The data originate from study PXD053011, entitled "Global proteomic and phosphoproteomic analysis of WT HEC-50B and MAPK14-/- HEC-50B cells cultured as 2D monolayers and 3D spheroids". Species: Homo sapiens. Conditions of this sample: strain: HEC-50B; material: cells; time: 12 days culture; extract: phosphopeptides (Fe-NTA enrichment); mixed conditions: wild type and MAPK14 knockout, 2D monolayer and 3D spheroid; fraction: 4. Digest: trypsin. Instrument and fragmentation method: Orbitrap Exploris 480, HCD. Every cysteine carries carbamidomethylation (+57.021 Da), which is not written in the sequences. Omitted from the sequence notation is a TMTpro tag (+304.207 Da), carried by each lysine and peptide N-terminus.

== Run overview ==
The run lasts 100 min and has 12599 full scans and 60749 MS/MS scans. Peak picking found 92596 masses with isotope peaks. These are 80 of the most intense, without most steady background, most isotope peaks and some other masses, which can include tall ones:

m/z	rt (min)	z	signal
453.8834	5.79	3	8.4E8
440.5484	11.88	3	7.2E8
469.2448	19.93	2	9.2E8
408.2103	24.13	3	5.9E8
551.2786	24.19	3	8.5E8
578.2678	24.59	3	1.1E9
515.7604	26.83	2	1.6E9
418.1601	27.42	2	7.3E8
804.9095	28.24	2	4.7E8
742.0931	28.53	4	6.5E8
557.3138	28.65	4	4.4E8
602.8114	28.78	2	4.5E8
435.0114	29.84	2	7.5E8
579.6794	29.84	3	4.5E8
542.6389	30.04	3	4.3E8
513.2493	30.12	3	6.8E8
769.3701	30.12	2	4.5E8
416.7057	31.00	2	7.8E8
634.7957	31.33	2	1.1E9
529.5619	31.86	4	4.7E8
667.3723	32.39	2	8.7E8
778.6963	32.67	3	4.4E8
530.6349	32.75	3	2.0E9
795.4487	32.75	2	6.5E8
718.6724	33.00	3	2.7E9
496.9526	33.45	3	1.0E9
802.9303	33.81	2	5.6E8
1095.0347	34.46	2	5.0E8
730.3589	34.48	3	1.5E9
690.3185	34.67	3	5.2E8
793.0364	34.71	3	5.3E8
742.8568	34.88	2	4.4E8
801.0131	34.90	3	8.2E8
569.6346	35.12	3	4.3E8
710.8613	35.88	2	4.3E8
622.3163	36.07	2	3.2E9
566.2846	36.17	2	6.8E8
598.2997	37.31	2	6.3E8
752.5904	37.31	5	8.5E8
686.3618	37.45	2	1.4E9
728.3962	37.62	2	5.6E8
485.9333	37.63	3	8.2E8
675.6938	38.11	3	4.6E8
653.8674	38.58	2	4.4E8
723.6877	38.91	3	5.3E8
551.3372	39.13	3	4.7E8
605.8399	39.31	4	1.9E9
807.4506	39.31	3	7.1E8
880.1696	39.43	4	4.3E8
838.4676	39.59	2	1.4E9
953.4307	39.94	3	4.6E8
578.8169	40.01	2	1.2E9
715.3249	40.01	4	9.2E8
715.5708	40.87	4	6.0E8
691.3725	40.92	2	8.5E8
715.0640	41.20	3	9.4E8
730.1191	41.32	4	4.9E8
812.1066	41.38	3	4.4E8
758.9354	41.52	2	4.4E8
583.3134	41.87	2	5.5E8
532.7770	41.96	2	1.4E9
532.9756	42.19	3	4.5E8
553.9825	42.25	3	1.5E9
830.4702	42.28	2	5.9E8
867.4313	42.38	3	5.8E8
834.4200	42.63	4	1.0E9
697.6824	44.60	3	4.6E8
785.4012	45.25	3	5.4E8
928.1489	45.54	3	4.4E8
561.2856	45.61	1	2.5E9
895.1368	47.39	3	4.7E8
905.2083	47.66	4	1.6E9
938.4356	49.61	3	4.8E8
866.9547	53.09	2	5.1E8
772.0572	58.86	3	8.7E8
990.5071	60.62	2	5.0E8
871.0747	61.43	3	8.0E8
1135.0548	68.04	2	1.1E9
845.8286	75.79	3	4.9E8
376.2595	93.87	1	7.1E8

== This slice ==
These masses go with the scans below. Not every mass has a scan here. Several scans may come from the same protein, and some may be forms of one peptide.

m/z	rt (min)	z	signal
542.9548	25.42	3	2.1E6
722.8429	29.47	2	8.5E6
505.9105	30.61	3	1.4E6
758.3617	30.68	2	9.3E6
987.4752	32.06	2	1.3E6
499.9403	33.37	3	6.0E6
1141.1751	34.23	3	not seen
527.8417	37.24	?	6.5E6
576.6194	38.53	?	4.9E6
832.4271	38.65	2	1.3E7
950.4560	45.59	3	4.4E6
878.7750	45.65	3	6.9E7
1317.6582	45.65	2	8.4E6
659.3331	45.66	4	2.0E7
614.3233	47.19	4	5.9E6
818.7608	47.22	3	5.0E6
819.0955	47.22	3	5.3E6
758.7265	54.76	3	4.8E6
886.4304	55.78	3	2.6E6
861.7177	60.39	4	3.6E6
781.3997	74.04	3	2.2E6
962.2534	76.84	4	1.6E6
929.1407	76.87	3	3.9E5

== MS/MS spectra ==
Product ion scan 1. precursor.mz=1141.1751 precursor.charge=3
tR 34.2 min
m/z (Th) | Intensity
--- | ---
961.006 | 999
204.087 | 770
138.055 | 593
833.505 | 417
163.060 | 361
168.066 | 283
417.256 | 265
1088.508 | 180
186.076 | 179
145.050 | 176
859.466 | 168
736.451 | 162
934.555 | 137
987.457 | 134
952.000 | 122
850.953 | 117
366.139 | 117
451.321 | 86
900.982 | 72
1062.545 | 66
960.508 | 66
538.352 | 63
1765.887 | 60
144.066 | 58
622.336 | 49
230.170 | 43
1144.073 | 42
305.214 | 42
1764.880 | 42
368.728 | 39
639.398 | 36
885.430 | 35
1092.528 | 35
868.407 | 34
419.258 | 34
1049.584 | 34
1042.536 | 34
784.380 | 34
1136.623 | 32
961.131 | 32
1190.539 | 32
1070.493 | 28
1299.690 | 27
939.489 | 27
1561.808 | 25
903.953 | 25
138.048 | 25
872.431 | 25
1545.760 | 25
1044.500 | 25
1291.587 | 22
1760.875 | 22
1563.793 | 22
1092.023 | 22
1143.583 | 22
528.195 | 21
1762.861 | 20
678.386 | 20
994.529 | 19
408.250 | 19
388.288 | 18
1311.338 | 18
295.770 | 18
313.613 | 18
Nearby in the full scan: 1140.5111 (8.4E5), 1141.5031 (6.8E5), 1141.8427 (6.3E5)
Possible identities:
1) N(HexNAc2Hex8)YSDTPPTSK at M+1, 0.90
From: Twisted gastrulation protein homolog 1 (TWSG1, Q9GZX9)
Explained peaks:
138.055 → HexNAc fragment
144.066 → HexNAc fragment
168.066 → HexNAc-2H2O
186.076 → HexNAc-H2O
204.087 → HexNAc
305.214 → intact tag
366.139 → HexHexNAc
368.728 → y4 2+
408.250 → y5-H2O 2+
417.256 → y5 2+
419.258 → b1
451.321 → y1
528.195 → Hex2HexNAc
538.352 → y2
639.398 → y3
736.451 → y4
784.380 → b4
833.505 → y5
859.466 → Y0 2+
868.407 → b5-NH3
885.430 → b5
934.555 → y6
961.006 → Y1 2+
1049.584 → y7
1062.545 → Y2 2+
1136.623 → y8
1143.583 → Y3 2+

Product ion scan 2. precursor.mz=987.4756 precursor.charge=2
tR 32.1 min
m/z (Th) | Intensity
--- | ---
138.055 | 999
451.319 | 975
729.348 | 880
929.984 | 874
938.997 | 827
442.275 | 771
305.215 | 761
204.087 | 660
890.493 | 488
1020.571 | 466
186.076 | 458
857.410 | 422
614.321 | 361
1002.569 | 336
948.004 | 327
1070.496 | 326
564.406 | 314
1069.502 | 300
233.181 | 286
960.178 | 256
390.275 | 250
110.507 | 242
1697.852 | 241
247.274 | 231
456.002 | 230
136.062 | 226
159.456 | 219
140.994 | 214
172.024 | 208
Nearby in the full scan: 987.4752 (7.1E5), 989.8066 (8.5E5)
Possible identities:
1) HGDDQPDS(ph)SSLK, 0.35
2) HGDDQPDSSS(ph)LK, 0.35
3) HGDDQPDSS(ph)SLK, 0.25
Localization is not certain.
From: Trafficking protein particle complex subunit 10 (TRAPPC10, P48553)
Explained peaks (best match):
305.215 → intact tag
442.275 → b1
451.319 → y1
564.406 → y2
614.321 → b3
729.348 → b4
857.410 → b5
1069.502 → b7
1070.496 → b7 M+1

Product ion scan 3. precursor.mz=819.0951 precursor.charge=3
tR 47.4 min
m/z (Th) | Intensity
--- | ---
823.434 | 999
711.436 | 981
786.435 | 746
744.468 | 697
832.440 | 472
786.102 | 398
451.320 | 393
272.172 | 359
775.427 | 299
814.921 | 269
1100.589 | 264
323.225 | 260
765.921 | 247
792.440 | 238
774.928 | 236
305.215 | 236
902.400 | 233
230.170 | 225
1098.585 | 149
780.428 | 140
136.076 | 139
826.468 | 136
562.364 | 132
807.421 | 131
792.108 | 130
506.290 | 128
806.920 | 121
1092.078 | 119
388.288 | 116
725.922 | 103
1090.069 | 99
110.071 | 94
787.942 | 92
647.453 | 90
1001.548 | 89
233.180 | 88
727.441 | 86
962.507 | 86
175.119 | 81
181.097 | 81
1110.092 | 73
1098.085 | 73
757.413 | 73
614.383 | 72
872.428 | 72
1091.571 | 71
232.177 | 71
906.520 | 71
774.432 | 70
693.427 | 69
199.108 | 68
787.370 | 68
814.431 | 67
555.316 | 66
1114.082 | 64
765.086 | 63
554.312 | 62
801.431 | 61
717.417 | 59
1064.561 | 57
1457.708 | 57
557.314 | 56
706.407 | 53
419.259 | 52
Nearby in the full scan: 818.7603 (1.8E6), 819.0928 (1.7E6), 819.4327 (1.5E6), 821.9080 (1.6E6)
Possible identities:
1) TRLS(ph)PPRASYDDPYK at M+1, 0.90
From: RNA-binding protein 14 (RBM14, Q96PK6)
Explained peaks:
136.076 → imm(Y)
305.215 → intact tag
451.320 → y1
562.364 → b2
614.383 → y2
647.453 → a3
693.427 → y3-H2O
711.436 → y3
744.468 → b4-H3PO4
765.921 → b11-H3PO4 2+
786.102 → precursor-H3PO4 3+
786.435 → precursor-H3PO4 3+ M+1
806.920 → y11 2+
807.421 → y11 2+ M+1
823.434 → b12-H3PO4 2+
826.468 → y4
872.428 → b12 2+

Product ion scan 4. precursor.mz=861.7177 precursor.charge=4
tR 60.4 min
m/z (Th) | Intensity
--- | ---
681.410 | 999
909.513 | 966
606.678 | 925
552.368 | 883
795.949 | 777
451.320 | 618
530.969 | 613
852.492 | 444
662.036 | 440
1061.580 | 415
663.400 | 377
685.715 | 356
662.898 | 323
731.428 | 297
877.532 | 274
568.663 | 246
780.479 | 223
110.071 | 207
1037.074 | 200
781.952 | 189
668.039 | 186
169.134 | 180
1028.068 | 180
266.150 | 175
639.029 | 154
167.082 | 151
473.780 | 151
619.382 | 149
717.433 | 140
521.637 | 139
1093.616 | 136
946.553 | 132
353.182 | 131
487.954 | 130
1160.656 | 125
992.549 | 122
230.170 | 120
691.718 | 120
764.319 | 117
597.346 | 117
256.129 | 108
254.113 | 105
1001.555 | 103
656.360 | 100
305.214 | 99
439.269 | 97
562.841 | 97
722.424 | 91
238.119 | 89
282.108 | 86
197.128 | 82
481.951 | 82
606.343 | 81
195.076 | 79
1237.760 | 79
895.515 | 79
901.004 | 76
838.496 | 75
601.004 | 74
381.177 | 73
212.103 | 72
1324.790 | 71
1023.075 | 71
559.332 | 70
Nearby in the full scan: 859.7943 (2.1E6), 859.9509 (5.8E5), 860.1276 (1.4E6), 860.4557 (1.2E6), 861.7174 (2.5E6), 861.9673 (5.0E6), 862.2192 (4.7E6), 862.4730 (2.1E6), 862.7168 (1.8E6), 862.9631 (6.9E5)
Possible identities:
1) KVQCISHEINPSAIVDS(ph)PVETK, 0.99
From: Serine/threonine-protein kinase Nek1 (NEK1, Q96PY6)
Explained peaks:
110.071 → imm(H)
169.134 → internal PV-CO
197.128 → internal PV
212.103 → internal NP
238.119 → internal PSA-H2O
256.129 → internal PSA
305.214 → intact tag
439.269 → y5 2+
451.320 → y1
473.780 → y6-H3PO4 2+
487.954 → b7 3+
530.969 → b8 3+
552.368 → y2
562.841 → b4 2+
568.663 → b9 3+
606.678 → b10 3+
619.382 → b5 2+
639.029 → b11 3+
662.898 → b6 2+
663.400 → y3-H2O
668.039 → b12 3+
681.410 → y3
691.718 → b13 3+
722.424 → b7-H2O 2+
731.428 → b7 2+
780.479 → y4
795.949 → b8 2+
852.492 → b9 2+
877.532 → y5
901.004 → b10-NH3 2+
909.513 → b10 2+
946.553 → y6-H3PO4
992.549 → b12-H2O 2+
1001.555 → b12 2+
1028.068 → b13-H2O 2+
1037.074 → b13 2+
1061.580 → y7-H3PO4
1093.616 → b14 2+
1160.656 → y8-H3PO4
1237.760 → b5
1324.790 → b6

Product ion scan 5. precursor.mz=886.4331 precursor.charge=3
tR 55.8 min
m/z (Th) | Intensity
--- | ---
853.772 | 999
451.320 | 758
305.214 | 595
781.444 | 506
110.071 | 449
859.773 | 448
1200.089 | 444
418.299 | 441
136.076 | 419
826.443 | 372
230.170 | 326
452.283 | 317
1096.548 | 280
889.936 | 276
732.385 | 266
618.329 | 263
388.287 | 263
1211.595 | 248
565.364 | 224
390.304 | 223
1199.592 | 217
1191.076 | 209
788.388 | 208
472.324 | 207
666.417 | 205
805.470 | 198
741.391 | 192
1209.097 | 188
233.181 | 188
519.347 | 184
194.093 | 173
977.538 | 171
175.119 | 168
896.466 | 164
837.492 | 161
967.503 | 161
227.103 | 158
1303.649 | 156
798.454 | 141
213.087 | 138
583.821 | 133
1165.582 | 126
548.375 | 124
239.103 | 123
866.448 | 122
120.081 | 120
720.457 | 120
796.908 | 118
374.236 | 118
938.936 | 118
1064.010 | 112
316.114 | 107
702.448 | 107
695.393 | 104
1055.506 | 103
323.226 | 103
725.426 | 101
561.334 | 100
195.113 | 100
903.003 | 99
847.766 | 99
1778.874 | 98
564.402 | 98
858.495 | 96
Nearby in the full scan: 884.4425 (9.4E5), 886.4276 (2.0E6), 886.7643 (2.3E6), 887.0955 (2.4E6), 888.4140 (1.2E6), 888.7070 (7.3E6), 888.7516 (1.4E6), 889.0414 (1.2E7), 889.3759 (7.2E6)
Possible identities:
1) ITFCPSRS(ph)LDEADSENK, 0.95
2) ITFCPS(ph)RSLDEADSENK, 0.05
Localization is not certain.
From: FYVE, RhoGEF and PH domain-containing protein 6 (FGD6, Q6ZV73)
Explained peaks (best match):
120.081 → imm(F)
305.214 → intact tag
316.114 → internal DEA
390.304 → a1
418.299 → b1
451.320 → y1
519.347 → b2
565.364 → y2
583.821 → b7 2+
618.329 → b8-H3PO4 2+
666.417 → b3
732.385 → b10-H3PO4 2+
781.444 → y4
796.908 → b11-H3PO4 2+
798.454 → a4
826.443 → b4
853.772 → precursor-H3PO4 3+
889.936 → b13-H3PO4 2+
896.466 → y5
938.936 → b13 2+
967.503 → y6
1096.548 → y7
1778.874 → b13-H3PO4

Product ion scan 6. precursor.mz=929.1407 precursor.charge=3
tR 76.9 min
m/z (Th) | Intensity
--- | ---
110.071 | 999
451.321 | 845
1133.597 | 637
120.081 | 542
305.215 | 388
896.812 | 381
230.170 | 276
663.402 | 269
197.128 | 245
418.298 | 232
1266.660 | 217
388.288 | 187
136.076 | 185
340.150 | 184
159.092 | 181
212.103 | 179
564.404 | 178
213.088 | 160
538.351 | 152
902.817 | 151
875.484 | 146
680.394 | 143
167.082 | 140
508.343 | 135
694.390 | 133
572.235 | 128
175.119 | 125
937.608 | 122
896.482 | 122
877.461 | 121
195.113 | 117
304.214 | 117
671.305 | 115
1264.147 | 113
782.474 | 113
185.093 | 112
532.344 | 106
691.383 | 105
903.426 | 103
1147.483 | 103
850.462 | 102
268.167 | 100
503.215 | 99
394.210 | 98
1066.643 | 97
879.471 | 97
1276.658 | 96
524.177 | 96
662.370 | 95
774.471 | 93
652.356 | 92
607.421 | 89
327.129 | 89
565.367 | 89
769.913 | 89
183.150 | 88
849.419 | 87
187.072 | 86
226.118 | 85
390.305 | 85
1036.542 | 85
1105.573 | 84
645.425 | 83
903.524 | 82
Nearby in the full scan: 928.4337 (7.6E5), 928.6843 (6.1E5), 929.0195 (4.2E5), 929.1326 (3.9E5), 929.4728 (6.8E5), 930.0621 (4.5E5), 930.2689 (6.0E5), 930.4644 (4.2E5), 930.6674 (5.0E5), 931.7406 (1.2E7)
Possible identities:
1) LFDS(ph)TIADEGTWTLEDRK, 0.65
2) LFDST(ph)IADEGTWTLEDRK, 0.20
Localization is not certain.
From: NudC domain-containing protein 2 (NUDCD2, Q8WVJ2)
Explained peaks (best match):
120.081 → imm(F)
159.092 → imm(W)
304.214 → y2 2+
305.215 → intact tag
390.305 → a1
418.298 → b1
451.321 → y1
565.367 → b2
607.421 → y2
680.394 → b3
769.913 → y10 2+
850.462 → b5-H3PO4
896.482 → precursor-H3PO4 3+
896.812 → precursor-H3PO4 3+ M+1

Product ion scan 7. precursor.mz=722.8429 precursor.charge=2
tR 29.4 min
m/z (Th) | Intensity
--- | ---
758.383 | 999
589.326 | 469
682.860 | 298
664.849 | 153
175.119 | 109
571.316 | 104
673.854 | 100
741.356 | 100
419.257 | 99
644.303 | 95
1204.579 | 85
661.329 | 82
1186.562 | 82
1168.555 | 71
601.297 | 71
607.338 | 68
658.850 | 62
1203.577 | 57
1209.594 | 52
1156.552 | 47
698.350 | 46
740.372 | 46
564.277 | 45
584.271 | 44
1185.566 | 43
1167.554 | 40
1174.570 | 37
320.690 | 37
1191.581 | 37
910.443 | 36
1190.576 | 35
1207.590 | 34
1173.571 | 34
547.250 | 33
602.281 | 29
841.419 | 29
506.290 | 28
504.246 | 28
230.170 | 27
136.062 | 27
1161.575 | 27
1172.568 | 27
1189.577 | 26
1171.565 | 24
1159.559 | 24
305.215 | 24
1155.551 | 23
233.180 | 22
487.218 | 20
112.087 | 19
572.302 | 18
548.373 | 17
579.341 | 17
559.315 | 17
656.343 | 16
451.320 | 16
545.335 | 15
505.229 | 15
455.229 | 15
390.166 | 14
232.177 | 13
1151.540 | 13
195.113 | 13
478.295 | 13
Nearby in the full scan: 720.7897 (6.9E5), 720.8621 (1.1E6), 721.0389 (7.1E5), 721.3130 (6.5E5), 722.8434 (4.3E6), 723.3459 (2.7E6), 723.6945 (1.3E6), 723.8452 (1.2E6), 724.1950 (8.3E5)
Possible identities:
1) NST(ph)PPPYER, 0.99
From: RNA-binding protein 14 (RBM14, Q96PK6)
Explained peaks:
112.087 → imm(R-NH3)
175.119 → y1
195.113 → internal PP
305.215 → intact tag
390.166 → internal PYE
419.257 → b1
455.229 → internal PPPY
478.295 → a2
487.218 → internal PPYE
506.290 → b2
547.250 → y4-NH3
564.277 → y4
584.271 → internal PPPYE
589.326 → b3-H3PO4
644.303 → y5-NH3
661.329 → y5
673.854 → precursor-H3PO4 2+
740.372 → y6-H2O
741.356 → y6-NH3
758.383 → y6
841.419 → y7-H3PO4

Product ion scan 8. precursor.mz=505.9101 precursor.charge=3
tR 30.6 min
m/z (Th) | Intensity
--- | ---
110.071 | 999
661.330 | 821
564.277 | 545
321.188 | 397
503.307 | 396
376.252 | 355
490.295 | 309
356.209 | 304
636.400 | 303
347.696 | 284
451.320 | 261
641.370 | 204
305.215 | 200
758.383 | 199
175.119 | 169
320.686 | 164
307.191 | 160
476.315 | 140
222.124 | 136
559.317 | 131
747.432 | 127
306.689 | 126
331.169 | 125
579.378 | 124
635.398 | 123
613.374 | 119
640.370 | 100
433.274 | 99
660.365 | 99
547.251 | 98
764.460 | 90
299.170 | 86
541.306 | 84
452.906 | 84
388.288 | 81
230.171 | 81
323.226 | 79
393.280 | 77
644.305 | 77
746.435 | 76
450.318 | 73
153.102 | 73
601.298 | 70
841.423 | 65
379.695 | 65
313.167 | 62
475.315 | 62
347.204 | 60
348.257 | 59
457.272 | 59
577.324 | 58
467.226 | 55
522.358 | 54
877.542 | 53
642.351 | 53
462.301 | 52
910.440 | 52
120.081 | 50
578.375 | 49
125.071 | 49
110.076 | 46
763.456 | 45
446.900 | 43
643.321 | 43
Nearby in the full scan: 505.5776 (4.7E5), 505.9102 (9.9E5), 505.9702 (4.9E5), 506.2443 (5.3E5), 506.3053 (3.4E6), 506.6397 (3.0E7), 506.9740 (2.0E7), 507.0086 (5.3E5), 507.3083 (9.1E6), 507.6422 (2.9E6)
Against scan 7, the neutral mass is about 71.04 Da heavier. The peaks in common include scan 7's y1, y4, y5 and y6. Moved by the same mass: scan 7's b1 to 490.295 (b2 here), b2 to 577.324 (b3 here).
Possible identities:
1) ANST(ph)PPPYER, 0.95
2) ANS(ph)TPPPYER, 0.05
Localization is not certain.
From: RNA-binding protein 14 (RBM14, Q96PK6)
Explained peaks (best match):
175.119 → y1
305.215 → intact tag
331.169 → y5 2+
348.257 → a1
376.252 → b1
379.695 → y6 2+
462.301 → a2
467.226 → y3
490.295 → b2
547.251 → y4-NH3
559.317 → b3-H2O
564.277 → y4
577.324 → b3
643.321 → y5-H2O
644.305 → y5-NH3
660.365 → b4-H3PO4
661.330 → y5
758.383 → y6
841.423 → y7-H3PO4

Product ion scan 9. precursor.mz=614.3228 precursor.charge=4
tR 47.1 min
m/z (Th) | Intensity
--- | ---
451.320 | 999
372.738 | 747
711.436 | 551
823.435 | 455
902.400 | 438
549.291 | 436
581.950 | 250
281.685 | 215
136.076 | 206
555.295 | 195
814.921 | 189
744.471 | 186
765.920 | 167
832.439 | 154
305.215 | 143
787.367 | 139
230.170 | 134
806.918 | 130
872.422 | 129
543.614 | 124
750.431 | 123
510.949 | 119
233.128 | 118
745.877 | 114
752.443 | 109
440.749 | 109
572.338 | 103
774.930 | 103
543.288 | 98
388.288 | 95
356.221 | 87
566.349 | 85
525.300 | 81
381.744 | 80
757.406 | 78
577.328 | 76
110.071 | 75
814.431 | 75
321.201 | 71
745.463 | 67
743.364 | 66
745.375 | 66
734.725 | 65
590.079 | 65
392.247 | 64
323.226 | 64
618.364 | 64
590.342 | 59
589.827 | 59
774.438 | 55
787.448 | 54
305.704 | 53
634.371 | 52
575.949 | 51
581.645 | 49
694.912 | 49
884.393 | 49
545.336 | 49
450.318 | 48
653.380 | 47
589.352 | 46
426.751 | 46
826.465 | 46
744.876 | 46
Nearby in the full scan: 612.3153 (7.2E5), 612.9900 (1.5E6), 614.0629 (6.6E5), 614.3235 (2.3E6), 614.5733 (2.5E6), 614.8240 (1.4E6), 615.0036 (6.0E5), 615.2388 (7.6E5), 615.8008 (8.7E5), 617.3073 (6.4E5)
Possible identities:
1) TRLS(ph)PPRASYDDPYK, 0.90
From: RNA-binding protein 14 (RBM14, Q96PK6)
Explained peaks:
136.076 → imm(Y)
281.685 → b2 2+
305.215 → intact tag
356.221 → y3 2+
372.738 → b4-H3PO4 2+
451.320 → y1
543.614 → b11 3+
545.336 → b2-NH3
581.950 → b12 3+
589.827 → precursor-H3PO4 4+
590.079 → precursor-H3PO4 4+ M+1
711.436 → y3
744.471 → b4-H3PO4
757.406 → b10 2+
765.920 → b11-H3PO4 2+
806.918 → y11 2+
823.435 → b12-H3PO4 2+
826.465 → y4
872.422 → b12 2+

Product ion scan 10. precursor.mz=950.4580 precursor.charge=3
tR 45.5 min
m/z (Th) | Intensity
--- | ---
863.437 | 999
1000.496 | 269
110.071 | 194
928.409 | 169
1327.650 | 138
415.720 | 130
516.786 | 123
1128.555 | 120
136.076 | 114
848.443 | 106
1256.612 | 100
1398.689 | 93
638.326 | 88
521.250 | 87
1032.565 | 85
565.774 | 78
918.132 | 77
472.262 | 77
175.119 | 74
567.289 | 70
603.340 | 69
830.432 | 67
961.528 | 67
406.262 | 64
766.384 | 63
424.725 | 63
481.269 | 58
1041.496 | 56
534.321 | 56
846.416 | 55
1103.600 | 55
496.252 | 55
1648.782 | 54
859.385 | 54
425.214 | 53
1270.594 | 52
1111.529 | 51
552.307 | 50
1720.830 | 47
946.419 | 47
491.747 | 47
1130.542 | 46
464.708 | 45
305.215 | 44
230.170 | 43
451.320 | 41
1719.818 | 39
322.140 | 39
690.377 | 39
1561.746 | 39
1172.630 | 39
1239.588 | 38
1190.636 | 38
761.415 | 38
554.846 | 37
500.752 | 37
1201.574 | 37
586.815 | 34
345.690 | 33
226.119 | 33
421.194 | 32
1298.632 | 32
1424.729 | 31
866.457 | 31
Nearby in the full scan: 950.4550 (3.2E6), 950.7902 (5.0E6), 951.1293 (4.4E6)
Possible identities:
1) TQS(ph)SASLAASYAAQQHPQAAASYR, 0.80
2) TQSS(ph)ASLAASYAAQQHPQAAASYR, 0.15
Localization is not certain.
From: RNA-binding protein 14 (RBM14, Q96PK6)
Explained peaks (best match):
110.071 → imm(H)
136.076 → imm(Y)
175.119 → y1
226.119 → internal PQ
305.215 → intact tag
322.140 → internal ASY
406.262 → b1
425.214 → y3
491.747 → y9-H2O 2+
496.252 → y4
500.752 → y9 2+
534.321 → b2
567.289 → y5
603.340 → b3-H3PO4
638.326 → y6
690.377 → b4-H3PO4
761.415 → b5-H3PO4
766.384 → y7
846.416 → y8-NH3
848.443 → b6-H3PO4
859.385 → b5
863.437 → y8
928.409 → b6-H2O
946.419 → b6
961.528 → b7-H3PO4
1000.496 → y9
1032.565 → b8-H3PO4
1041.496 → b7-H2O
1103.600 → b9-H3PO4
1111.529 → y10-NH3
1128.555 → y10
1130.542 → b8
1190.636 → b10-H3PO4
1201.574 → b9
1239.588 → y11-NH3
1256.612 → y11
1270.594 → b10-H2O
1327.650 → y12
1398.689 → y13
1424.729 → b12-H3PO4
1561.746 → y14
1648.782 → y15
1719.818 → y16
1720.830 → y16 M+1

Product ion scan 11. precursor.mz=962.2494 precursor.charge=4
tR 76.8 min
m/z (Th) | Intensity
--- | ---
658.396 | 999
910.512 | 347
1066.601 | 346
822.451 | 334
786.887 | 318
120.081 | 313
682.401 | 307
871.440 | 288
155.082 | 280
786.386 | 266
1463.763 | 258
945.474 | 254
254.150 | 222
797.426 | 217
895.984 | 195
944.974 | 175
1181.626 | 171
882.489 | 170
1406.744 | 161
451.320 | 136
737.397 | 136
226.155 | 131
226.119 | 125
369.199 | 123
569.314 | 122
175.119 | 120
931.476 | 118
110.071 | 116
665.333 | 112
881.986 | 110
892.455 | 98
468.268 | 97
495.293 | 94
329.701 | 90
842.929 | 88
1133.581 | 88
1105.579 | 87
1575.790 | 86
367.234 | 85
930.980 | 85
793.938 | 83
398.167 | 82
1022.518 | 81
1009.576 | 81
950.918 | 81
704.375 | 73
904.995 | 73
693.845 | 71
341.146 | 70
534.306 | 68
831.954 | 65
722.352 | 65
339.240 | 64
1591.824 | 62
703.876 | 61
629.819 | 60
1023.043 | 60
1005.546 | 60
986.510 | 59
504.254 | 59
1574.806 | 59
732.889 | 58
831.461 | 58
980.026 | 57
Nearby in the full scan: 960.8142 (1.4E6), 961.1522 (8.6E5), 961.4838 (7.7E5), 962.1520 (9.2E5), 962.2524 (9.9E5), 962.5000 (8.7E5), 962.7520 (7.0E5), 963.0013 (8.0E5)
Possible identities:
1) RAGS(ph)PPGPPGAGGQLGFPGVLQGPQDGVIDLTVGHR, 0.99
From: Sine oculis-binding protein homolog (SOBP, A7XYQ1)
Explained peaks:
110.071 → imm(H)
120.081 → imm(F)
155.082 → internal PG
175.119 → y1
226.119 → internal PQ
254.150 → internal PGV
329.701 → b4-H3PO4 2+
341.146 → internal PQD
367.234 → internal PGVL
369.199 → y3
398.167 → internal GPQD
468.268 → y4
495.293 → internal PGVLQ
504.254 → b7 2+
569.314 → y5
629.819 → b10 2+
658.396 → b4-H3PO4
665.333 → b11 2+
682.401 → y6
693.845 → b12 2+
703.876 → y13 2+
704.375 → y13 2+ M+1
722.352 → b13 2+
737.397 → b14-H3PO4 2+
786.386 → b14 2+
786.887 → b14 2+ M+1
793.938 → b15-H3PO4 2+
797.426 → y7
822.451 → b16-H3PO4 2+
842.929 → b15 2+
871.440 → b16 2+
895.984 → b17-H3PO4 2+
910.512 → y8
944.974 → b17 2+
945.474 → b17 2+ M+1
1009.576 → y9
1066.601 → y10
1181.626 → y11
1406.744 → y13
1463.763 → y14
1574.806 → y15-NH3
1591.824 → y15

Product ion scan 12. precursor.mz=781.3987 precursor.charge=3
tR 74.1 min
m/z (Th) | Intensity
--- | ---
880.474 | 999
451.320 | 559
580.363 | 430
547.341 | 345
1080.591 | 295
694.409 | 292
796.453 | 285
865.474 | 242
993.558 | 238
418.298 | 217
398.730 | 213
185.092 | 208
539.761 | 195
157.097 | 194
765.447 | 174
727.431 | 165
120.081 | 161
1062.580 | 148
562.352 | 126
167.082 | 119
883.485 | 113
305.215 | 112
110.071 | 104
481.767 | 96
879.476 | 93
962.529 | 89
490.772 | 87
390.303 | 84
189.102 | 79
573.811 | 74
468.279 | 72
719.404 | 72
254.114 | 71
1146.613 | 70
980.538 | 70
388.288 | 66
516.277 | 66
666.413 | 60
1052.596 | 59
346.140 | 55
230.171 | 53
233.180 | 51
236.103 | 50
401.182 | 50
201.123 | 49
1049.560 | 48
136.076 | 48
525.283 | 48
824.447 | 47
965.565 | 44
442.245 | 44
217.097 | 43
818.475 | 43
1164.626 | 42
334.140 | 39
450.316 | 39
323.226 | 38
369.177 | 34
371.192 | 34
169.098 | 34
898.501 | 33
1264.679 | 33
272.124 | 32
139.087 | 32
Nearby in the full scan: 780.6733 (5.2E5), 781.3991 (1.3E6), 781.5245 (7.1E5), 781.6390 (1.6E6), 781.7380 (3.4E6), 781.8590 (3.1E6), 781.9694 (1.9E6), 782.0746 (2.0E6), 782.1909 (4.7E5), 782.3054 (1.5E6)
Possible identities:
1) IEFADLSPSPSS(ph)FEK, 0.90
2) IEFADLSPSPS(ph)SFEK, 0.05
Localization is not certain.
From: FYVE, RhoGEF and PH domain-containing protein 6 (FGD6, Q6ZV73)
Explained peaks (best match):
120.081 → imm(F)
157.097 → internal SP-CO
167.082 → internal SP-H2O
185.092 → internal SP
201.123 → internal LS
254.114 → internal SPS-H2O
272.124 → internal SPS
305.215 → intact tag
334.140 → internal FAD
369.177 → internal SPSP
390.303 → a1
398.730 → y4-H3PO4 2+
418.298 → b1
442.245 → y5-H3PO4 2+
451.320 → y1
490.772 → y6-H3PO4 2+
539.761 → y6 2+
547.341 → b2
562.352 → y2-H2O
580.363 → y2
666.413 → a3
694.409 → b3
727.431 → y3
765.447 → b4
796.453 → y4-H3PO4
880.474 → b5
883.485 → y5-H3PO4
965.565 → a6
980.538 → y6-H3PO4
993.558 → b6
1052.596 → a7
1062.580 → b7-H2O
1080.591 → b7
1164.626 → y8-H3PO4
1264.679 → b9

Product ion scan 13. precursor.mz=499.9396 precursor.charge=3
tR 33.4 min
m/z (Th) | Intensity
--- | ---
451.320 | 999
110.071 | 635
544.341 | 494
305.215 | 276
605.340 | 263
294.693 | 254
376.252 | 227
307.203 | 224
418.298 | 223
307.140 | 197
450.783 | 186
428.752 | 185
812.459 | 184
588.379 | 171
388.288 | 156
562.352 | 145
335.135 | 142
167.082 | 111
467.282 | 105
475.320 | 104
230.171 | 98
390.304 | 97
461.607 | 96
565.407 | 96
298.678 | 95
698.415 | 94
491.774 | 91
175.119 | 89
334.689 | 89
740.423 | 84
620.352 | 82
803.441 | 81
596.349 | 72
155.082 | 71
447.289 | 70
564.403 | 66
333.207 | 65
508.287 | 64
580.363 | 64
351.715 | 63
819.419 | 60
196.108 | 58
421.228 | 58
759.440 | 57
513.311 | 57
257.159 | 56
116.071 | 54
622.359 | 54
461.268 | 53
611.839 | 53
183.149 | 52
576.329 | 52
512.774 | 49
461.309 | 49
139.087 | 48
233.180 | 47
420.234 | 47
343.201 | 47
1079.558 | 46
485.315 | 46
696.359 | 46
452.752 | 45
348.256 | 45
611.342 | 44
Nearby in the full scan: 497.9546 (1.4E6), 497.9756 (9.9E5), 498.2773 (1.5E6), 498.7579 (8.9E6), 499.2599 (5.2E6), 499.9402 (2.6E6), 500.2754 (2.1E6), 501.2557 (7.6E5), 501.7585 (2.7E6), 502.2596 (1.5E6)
Possible identities:
1) IGS(ph)PGNHK, 0.99
From: FYVE, RhoGEF and PH domain-containing protein 6 (FGD6, Q6ZV73)
Explained peaks:
110.071 → imm(H)
155.082 → internal PG
294.693 → y2 2+
305.215 → intact tag
343.201 → y3-NH3 2+
351.715 → y3 2+
390.304 → a1
418.298 → b1
420.234 → y5-NH3 2+
428.752 → y5 2+
451.320 → y1
467.282 → precursor-H3PO4 3+
475.320 → b2
491.774 → y7-H3PO4 2+
544.341 → b3-H3PO4
588.379 → y2
698.415 → b5-H3PO4
759.440 → y4
812.459 → b6-H3PO4

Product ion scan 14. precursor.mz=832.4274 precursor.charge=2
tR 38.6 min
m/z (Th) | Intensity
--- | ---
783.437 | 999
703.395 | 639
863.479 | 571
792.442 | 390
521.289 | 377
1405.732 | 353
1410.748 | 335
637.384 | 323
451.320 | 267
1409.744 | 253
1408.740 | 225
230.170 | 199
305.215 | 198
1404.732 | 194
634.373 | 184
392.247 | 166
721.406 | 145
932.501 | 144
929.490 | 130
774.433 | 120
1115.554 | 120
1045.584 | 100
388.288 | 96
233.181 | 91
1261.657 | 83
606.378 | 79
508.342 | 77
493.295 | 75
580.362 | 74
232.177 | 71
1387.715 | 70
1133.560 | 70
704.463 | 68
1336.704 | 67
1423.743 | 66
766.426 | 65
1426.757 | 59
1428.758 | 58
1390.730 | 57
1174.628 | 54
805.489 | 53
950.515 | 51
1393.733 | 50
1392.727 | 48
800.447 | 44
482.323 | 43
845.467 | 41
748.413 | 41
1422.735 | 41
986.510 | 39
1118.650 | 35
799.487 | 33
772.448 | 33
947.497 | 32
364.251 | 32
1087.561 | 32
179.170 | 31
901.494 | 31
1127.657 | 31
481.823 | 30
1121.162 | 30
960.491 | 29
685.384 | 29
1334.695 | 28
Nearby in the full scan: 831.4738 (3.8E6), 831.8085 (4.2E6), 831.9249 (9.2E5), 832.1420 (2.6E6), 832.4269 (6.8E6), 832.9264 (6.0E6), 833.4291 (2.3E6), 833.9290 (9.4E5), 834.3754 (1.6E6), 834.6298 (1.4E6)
Possible identities:
1) SEIS(ph)PEGEK, 0.99
From: Serine/threonine-protein kinase Nek1 (NEK1, Q96PY6)
Explained peaks:
305.215 → intact tag
364.251 → a1
392.247 → b1
451.320 → y1
493.295 → a2
521.289 → b2
580.362 → y2
606.378 → a3
634.373 → b3
637.384 → y3
703.395 → b4-H3PO4
748.413 → y4-H2O
766.426 → y4
783.437 → precursor-H3PO4 2+
800.447 → b5-H3PO4
845.467 → y5-H2O
863.479 → y5
929.490 → b6-H3PO4
932.501 → y6-H3PO4
986.510 → b7-H3PO4
1045.584 → y7-H3PO4
1115.554 → b8-H3PO4
1174.628 → y8-H3PO4

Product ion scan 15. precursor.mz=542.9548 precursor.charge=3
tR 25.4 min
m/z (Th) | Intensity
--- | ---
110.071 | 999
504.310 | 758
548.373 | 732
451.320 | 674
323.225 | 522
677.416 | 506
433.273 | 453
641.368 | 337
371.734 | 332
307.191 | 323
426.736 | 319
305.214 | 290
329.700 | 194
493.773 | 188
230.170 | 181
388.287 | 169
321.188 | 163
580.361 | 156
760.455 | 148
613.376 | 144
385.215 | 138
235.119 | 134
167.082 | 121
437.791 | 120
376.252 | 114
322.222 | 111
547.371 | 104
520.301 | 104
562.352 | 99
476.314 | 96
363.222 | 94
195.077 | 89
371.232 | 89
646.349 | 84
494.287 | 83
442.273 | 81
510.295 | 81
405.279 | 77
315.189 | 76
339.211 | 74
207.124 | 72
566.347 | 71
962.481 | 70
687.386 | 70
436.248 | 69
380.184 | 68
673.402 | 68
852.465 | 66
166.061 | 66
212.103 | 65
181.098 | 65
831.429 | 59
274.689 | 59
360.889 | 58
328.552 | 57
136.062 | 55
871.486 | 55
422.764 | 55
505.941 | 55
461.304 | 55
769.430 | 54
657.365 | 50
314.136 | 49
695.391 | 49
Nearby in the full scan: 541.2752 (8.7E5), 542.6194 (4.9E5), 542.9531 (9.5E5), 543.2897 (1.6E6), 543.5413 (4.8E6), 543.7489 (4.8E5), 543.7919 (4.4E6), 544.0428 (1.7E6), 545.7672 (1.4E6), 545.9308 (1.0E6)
Possible identities:
1) QAHQT(ph)PEK, 0.99
From: Serine/threonine-protein kinase Nek1 (NEK1, Q96PY6)
Explained peaks:
110.071 → imm(H)
305.214 → intact tag
321.188 → b3 2+
339.211 → y3 2+
385.215 → b4 2+
405.279 → a1
426.736 → b5-H3PO4 2+
433.273 → b1
451.320 → y1
476.314 → a2
504.310 → b2
510.295 → precursor-H3PO4 3+
562.352 → y2-H2O
580.361 → y2
613.376 → a3
641.368 → b3
677.416 → y3
760.455 → y4-H3PO4
769.430 → b4
852.465 → b5-H3PO4

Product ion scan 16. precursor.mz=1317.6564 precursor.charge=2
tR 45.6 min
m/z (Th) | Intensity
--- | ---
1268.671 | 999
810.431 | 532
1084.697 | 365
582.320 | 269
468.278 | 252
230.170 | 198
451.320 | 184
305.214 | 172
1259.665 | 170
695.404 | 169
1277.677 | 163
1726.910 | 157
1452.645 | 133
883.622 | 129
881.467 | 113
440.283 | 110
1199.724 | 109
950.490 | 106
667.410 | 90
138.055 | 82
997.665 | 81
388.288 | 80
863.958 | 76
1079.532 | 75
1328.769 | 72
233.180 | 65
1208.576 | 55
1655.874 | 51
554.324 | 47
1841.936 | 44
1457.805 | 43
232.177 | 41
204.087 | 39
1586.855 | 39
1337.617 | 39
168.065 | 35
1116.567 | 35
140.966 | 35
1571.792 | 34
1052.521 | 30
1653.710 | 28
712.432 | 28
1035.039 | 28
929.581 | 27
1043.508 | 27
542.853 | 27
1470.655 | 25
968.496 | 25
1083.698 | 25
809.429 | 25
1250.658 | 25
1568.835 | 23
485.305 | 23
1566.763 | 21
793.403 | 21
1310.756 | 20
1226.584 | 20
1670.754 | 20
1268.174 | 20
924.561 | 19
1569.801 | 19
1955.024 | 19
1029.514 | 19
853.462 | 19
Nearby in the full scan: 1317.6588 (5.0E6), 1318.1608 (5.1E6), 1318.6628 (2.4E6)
Possible identities:
1) YNLDAS(ph)EEEDSNKK, 0.99
From: Zinc finger Ran-binding domain-containing protein 2 (ZRANB2, O95218)
Explained peaks:
305.214 → intact tag
440.283 → a1
451.320 → y1
468.278 → b1
554.324 → a2
582.320 → b2
667.410 → a3
695.404 → b3
793.403 → b4-NH3
810.431 → b4
863.958 → y10-H3PO4 2+
881.467 → b5
883.622 → y2
950.490 → b6-H3PO4
997.665 → y3
1035.039 → y13-H3PO4 2+
1043.508 → b13-H3PO4 2+
1079.532 → b7-H3PO4
1084.697 → y4
1199.724 → y5
1208.576 → b8-H3PO4
1268.671 → precursor-H3PO4 2+
1310.756 → y6-H2O
1328.769 → y6
1337.617 → b9-H3PO4
1452.645 → b10-H3PO4
1457.805 → y7
1568.835 → y8-H2O
1586.855 → y8
1653.710 → b12-H3PO4
1655.874 → y9-H3PO4
1726.910 → y10-H3PO4
1841.936 → y11-H3PO4
1955.024 → y12-H3PO4

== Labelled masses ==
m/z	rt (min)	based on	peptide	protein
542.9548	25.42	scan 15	QAHQT(ph)PEK	NEK1
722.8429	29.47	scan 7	NST(ph)PPPYER	RBM14
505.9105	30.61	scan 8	ANST(ph)PPPYER (site uncertain)	RBM14
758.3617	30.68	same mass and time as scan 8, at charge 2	ANST(ph)PPPYER (site uncertain)	RBM14
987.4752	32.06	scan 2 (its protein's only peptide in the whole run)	HGDDQPDS(ph)SSLK (site uncertain)	TRAPPC10 (rests on one peptide)
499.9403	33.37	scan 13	IGS(ph)PGNHK	FGD6
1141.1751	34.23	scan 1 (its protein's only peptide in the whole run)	N(HexNAc2Hex8)YSDTPPTSK at M+1	TWSG1 (rests on one peptide)
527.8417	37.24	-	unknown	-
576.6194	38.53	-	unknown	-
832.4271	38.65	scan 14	SEIS(ph)PEGEK	NEK1
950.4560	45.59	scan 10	TQS(ph)SASLAASYAAQQHPQAAASYR (site uncertain)	RBM14
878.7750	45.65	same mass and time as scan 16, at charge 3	YNLDAS(ph)EEEDSNKK	ZRANB2
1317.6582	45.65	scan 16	YNLDAS(ph)EEEDSNKK	ZRANB2
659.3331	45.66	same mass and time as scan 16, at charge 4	YNLDAS(ph)EEEDSNKK	ZRANB2
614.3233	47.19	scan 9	TRLS(ph)PPRASYDDPYK	RBM14
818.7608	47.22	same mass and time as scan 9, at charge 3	TRLS(ph)PPRASYDDPYK	RBM14
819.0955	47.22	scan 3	TRLS(ph)PPRASYDDPYK at M+1	RBM14
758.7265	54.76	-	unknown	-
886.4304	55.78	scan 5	ITFCPSRS(ph)LDEADSENK (site uncertain)	FGD6
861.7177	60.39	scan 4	KVQCISHEINPSAIVDS(ph)PVETK	NEK1
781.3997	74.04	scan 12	IEFADLSPSPSS(ph)FEK (site uncertain)	FGD6
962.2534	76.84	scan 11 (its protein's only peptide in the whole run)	RAGS(ph)PPGPPGAGGQLGFPGVLQGPQDGVIDLTVGHR	SOBP (rests on one peptide)
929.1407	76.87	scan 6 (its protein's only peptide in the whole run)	LFDS(ph)TIADEGTWTLEDRK (site uncertain)	NUDCD2 (rests on one peptide)

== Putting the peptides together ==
- Scans 3, 7, 8, 9 and 10: 4 peptides of RNA-binding protein 14 (RBM14, Q96PK6). These scans cover residues 518-541 and 569-593 of its 669 residues.
- Scans 4, 14 and 15: 3 peptides of Serine/threonine-protein kinase Nek1 (NEK1, Q96PY6). These scans cover residues 340-347, 834-842 and 852-873 of its 1258 residues.
- Scans 5, 12 and 13: 3 peptides of FYVE, RhoGEF and PH domain-containing protein 6 (FGD6, Q6ZV73). These scans cover residues 220-234, 1190-1206 and 1291-1298 of its 1430 residues.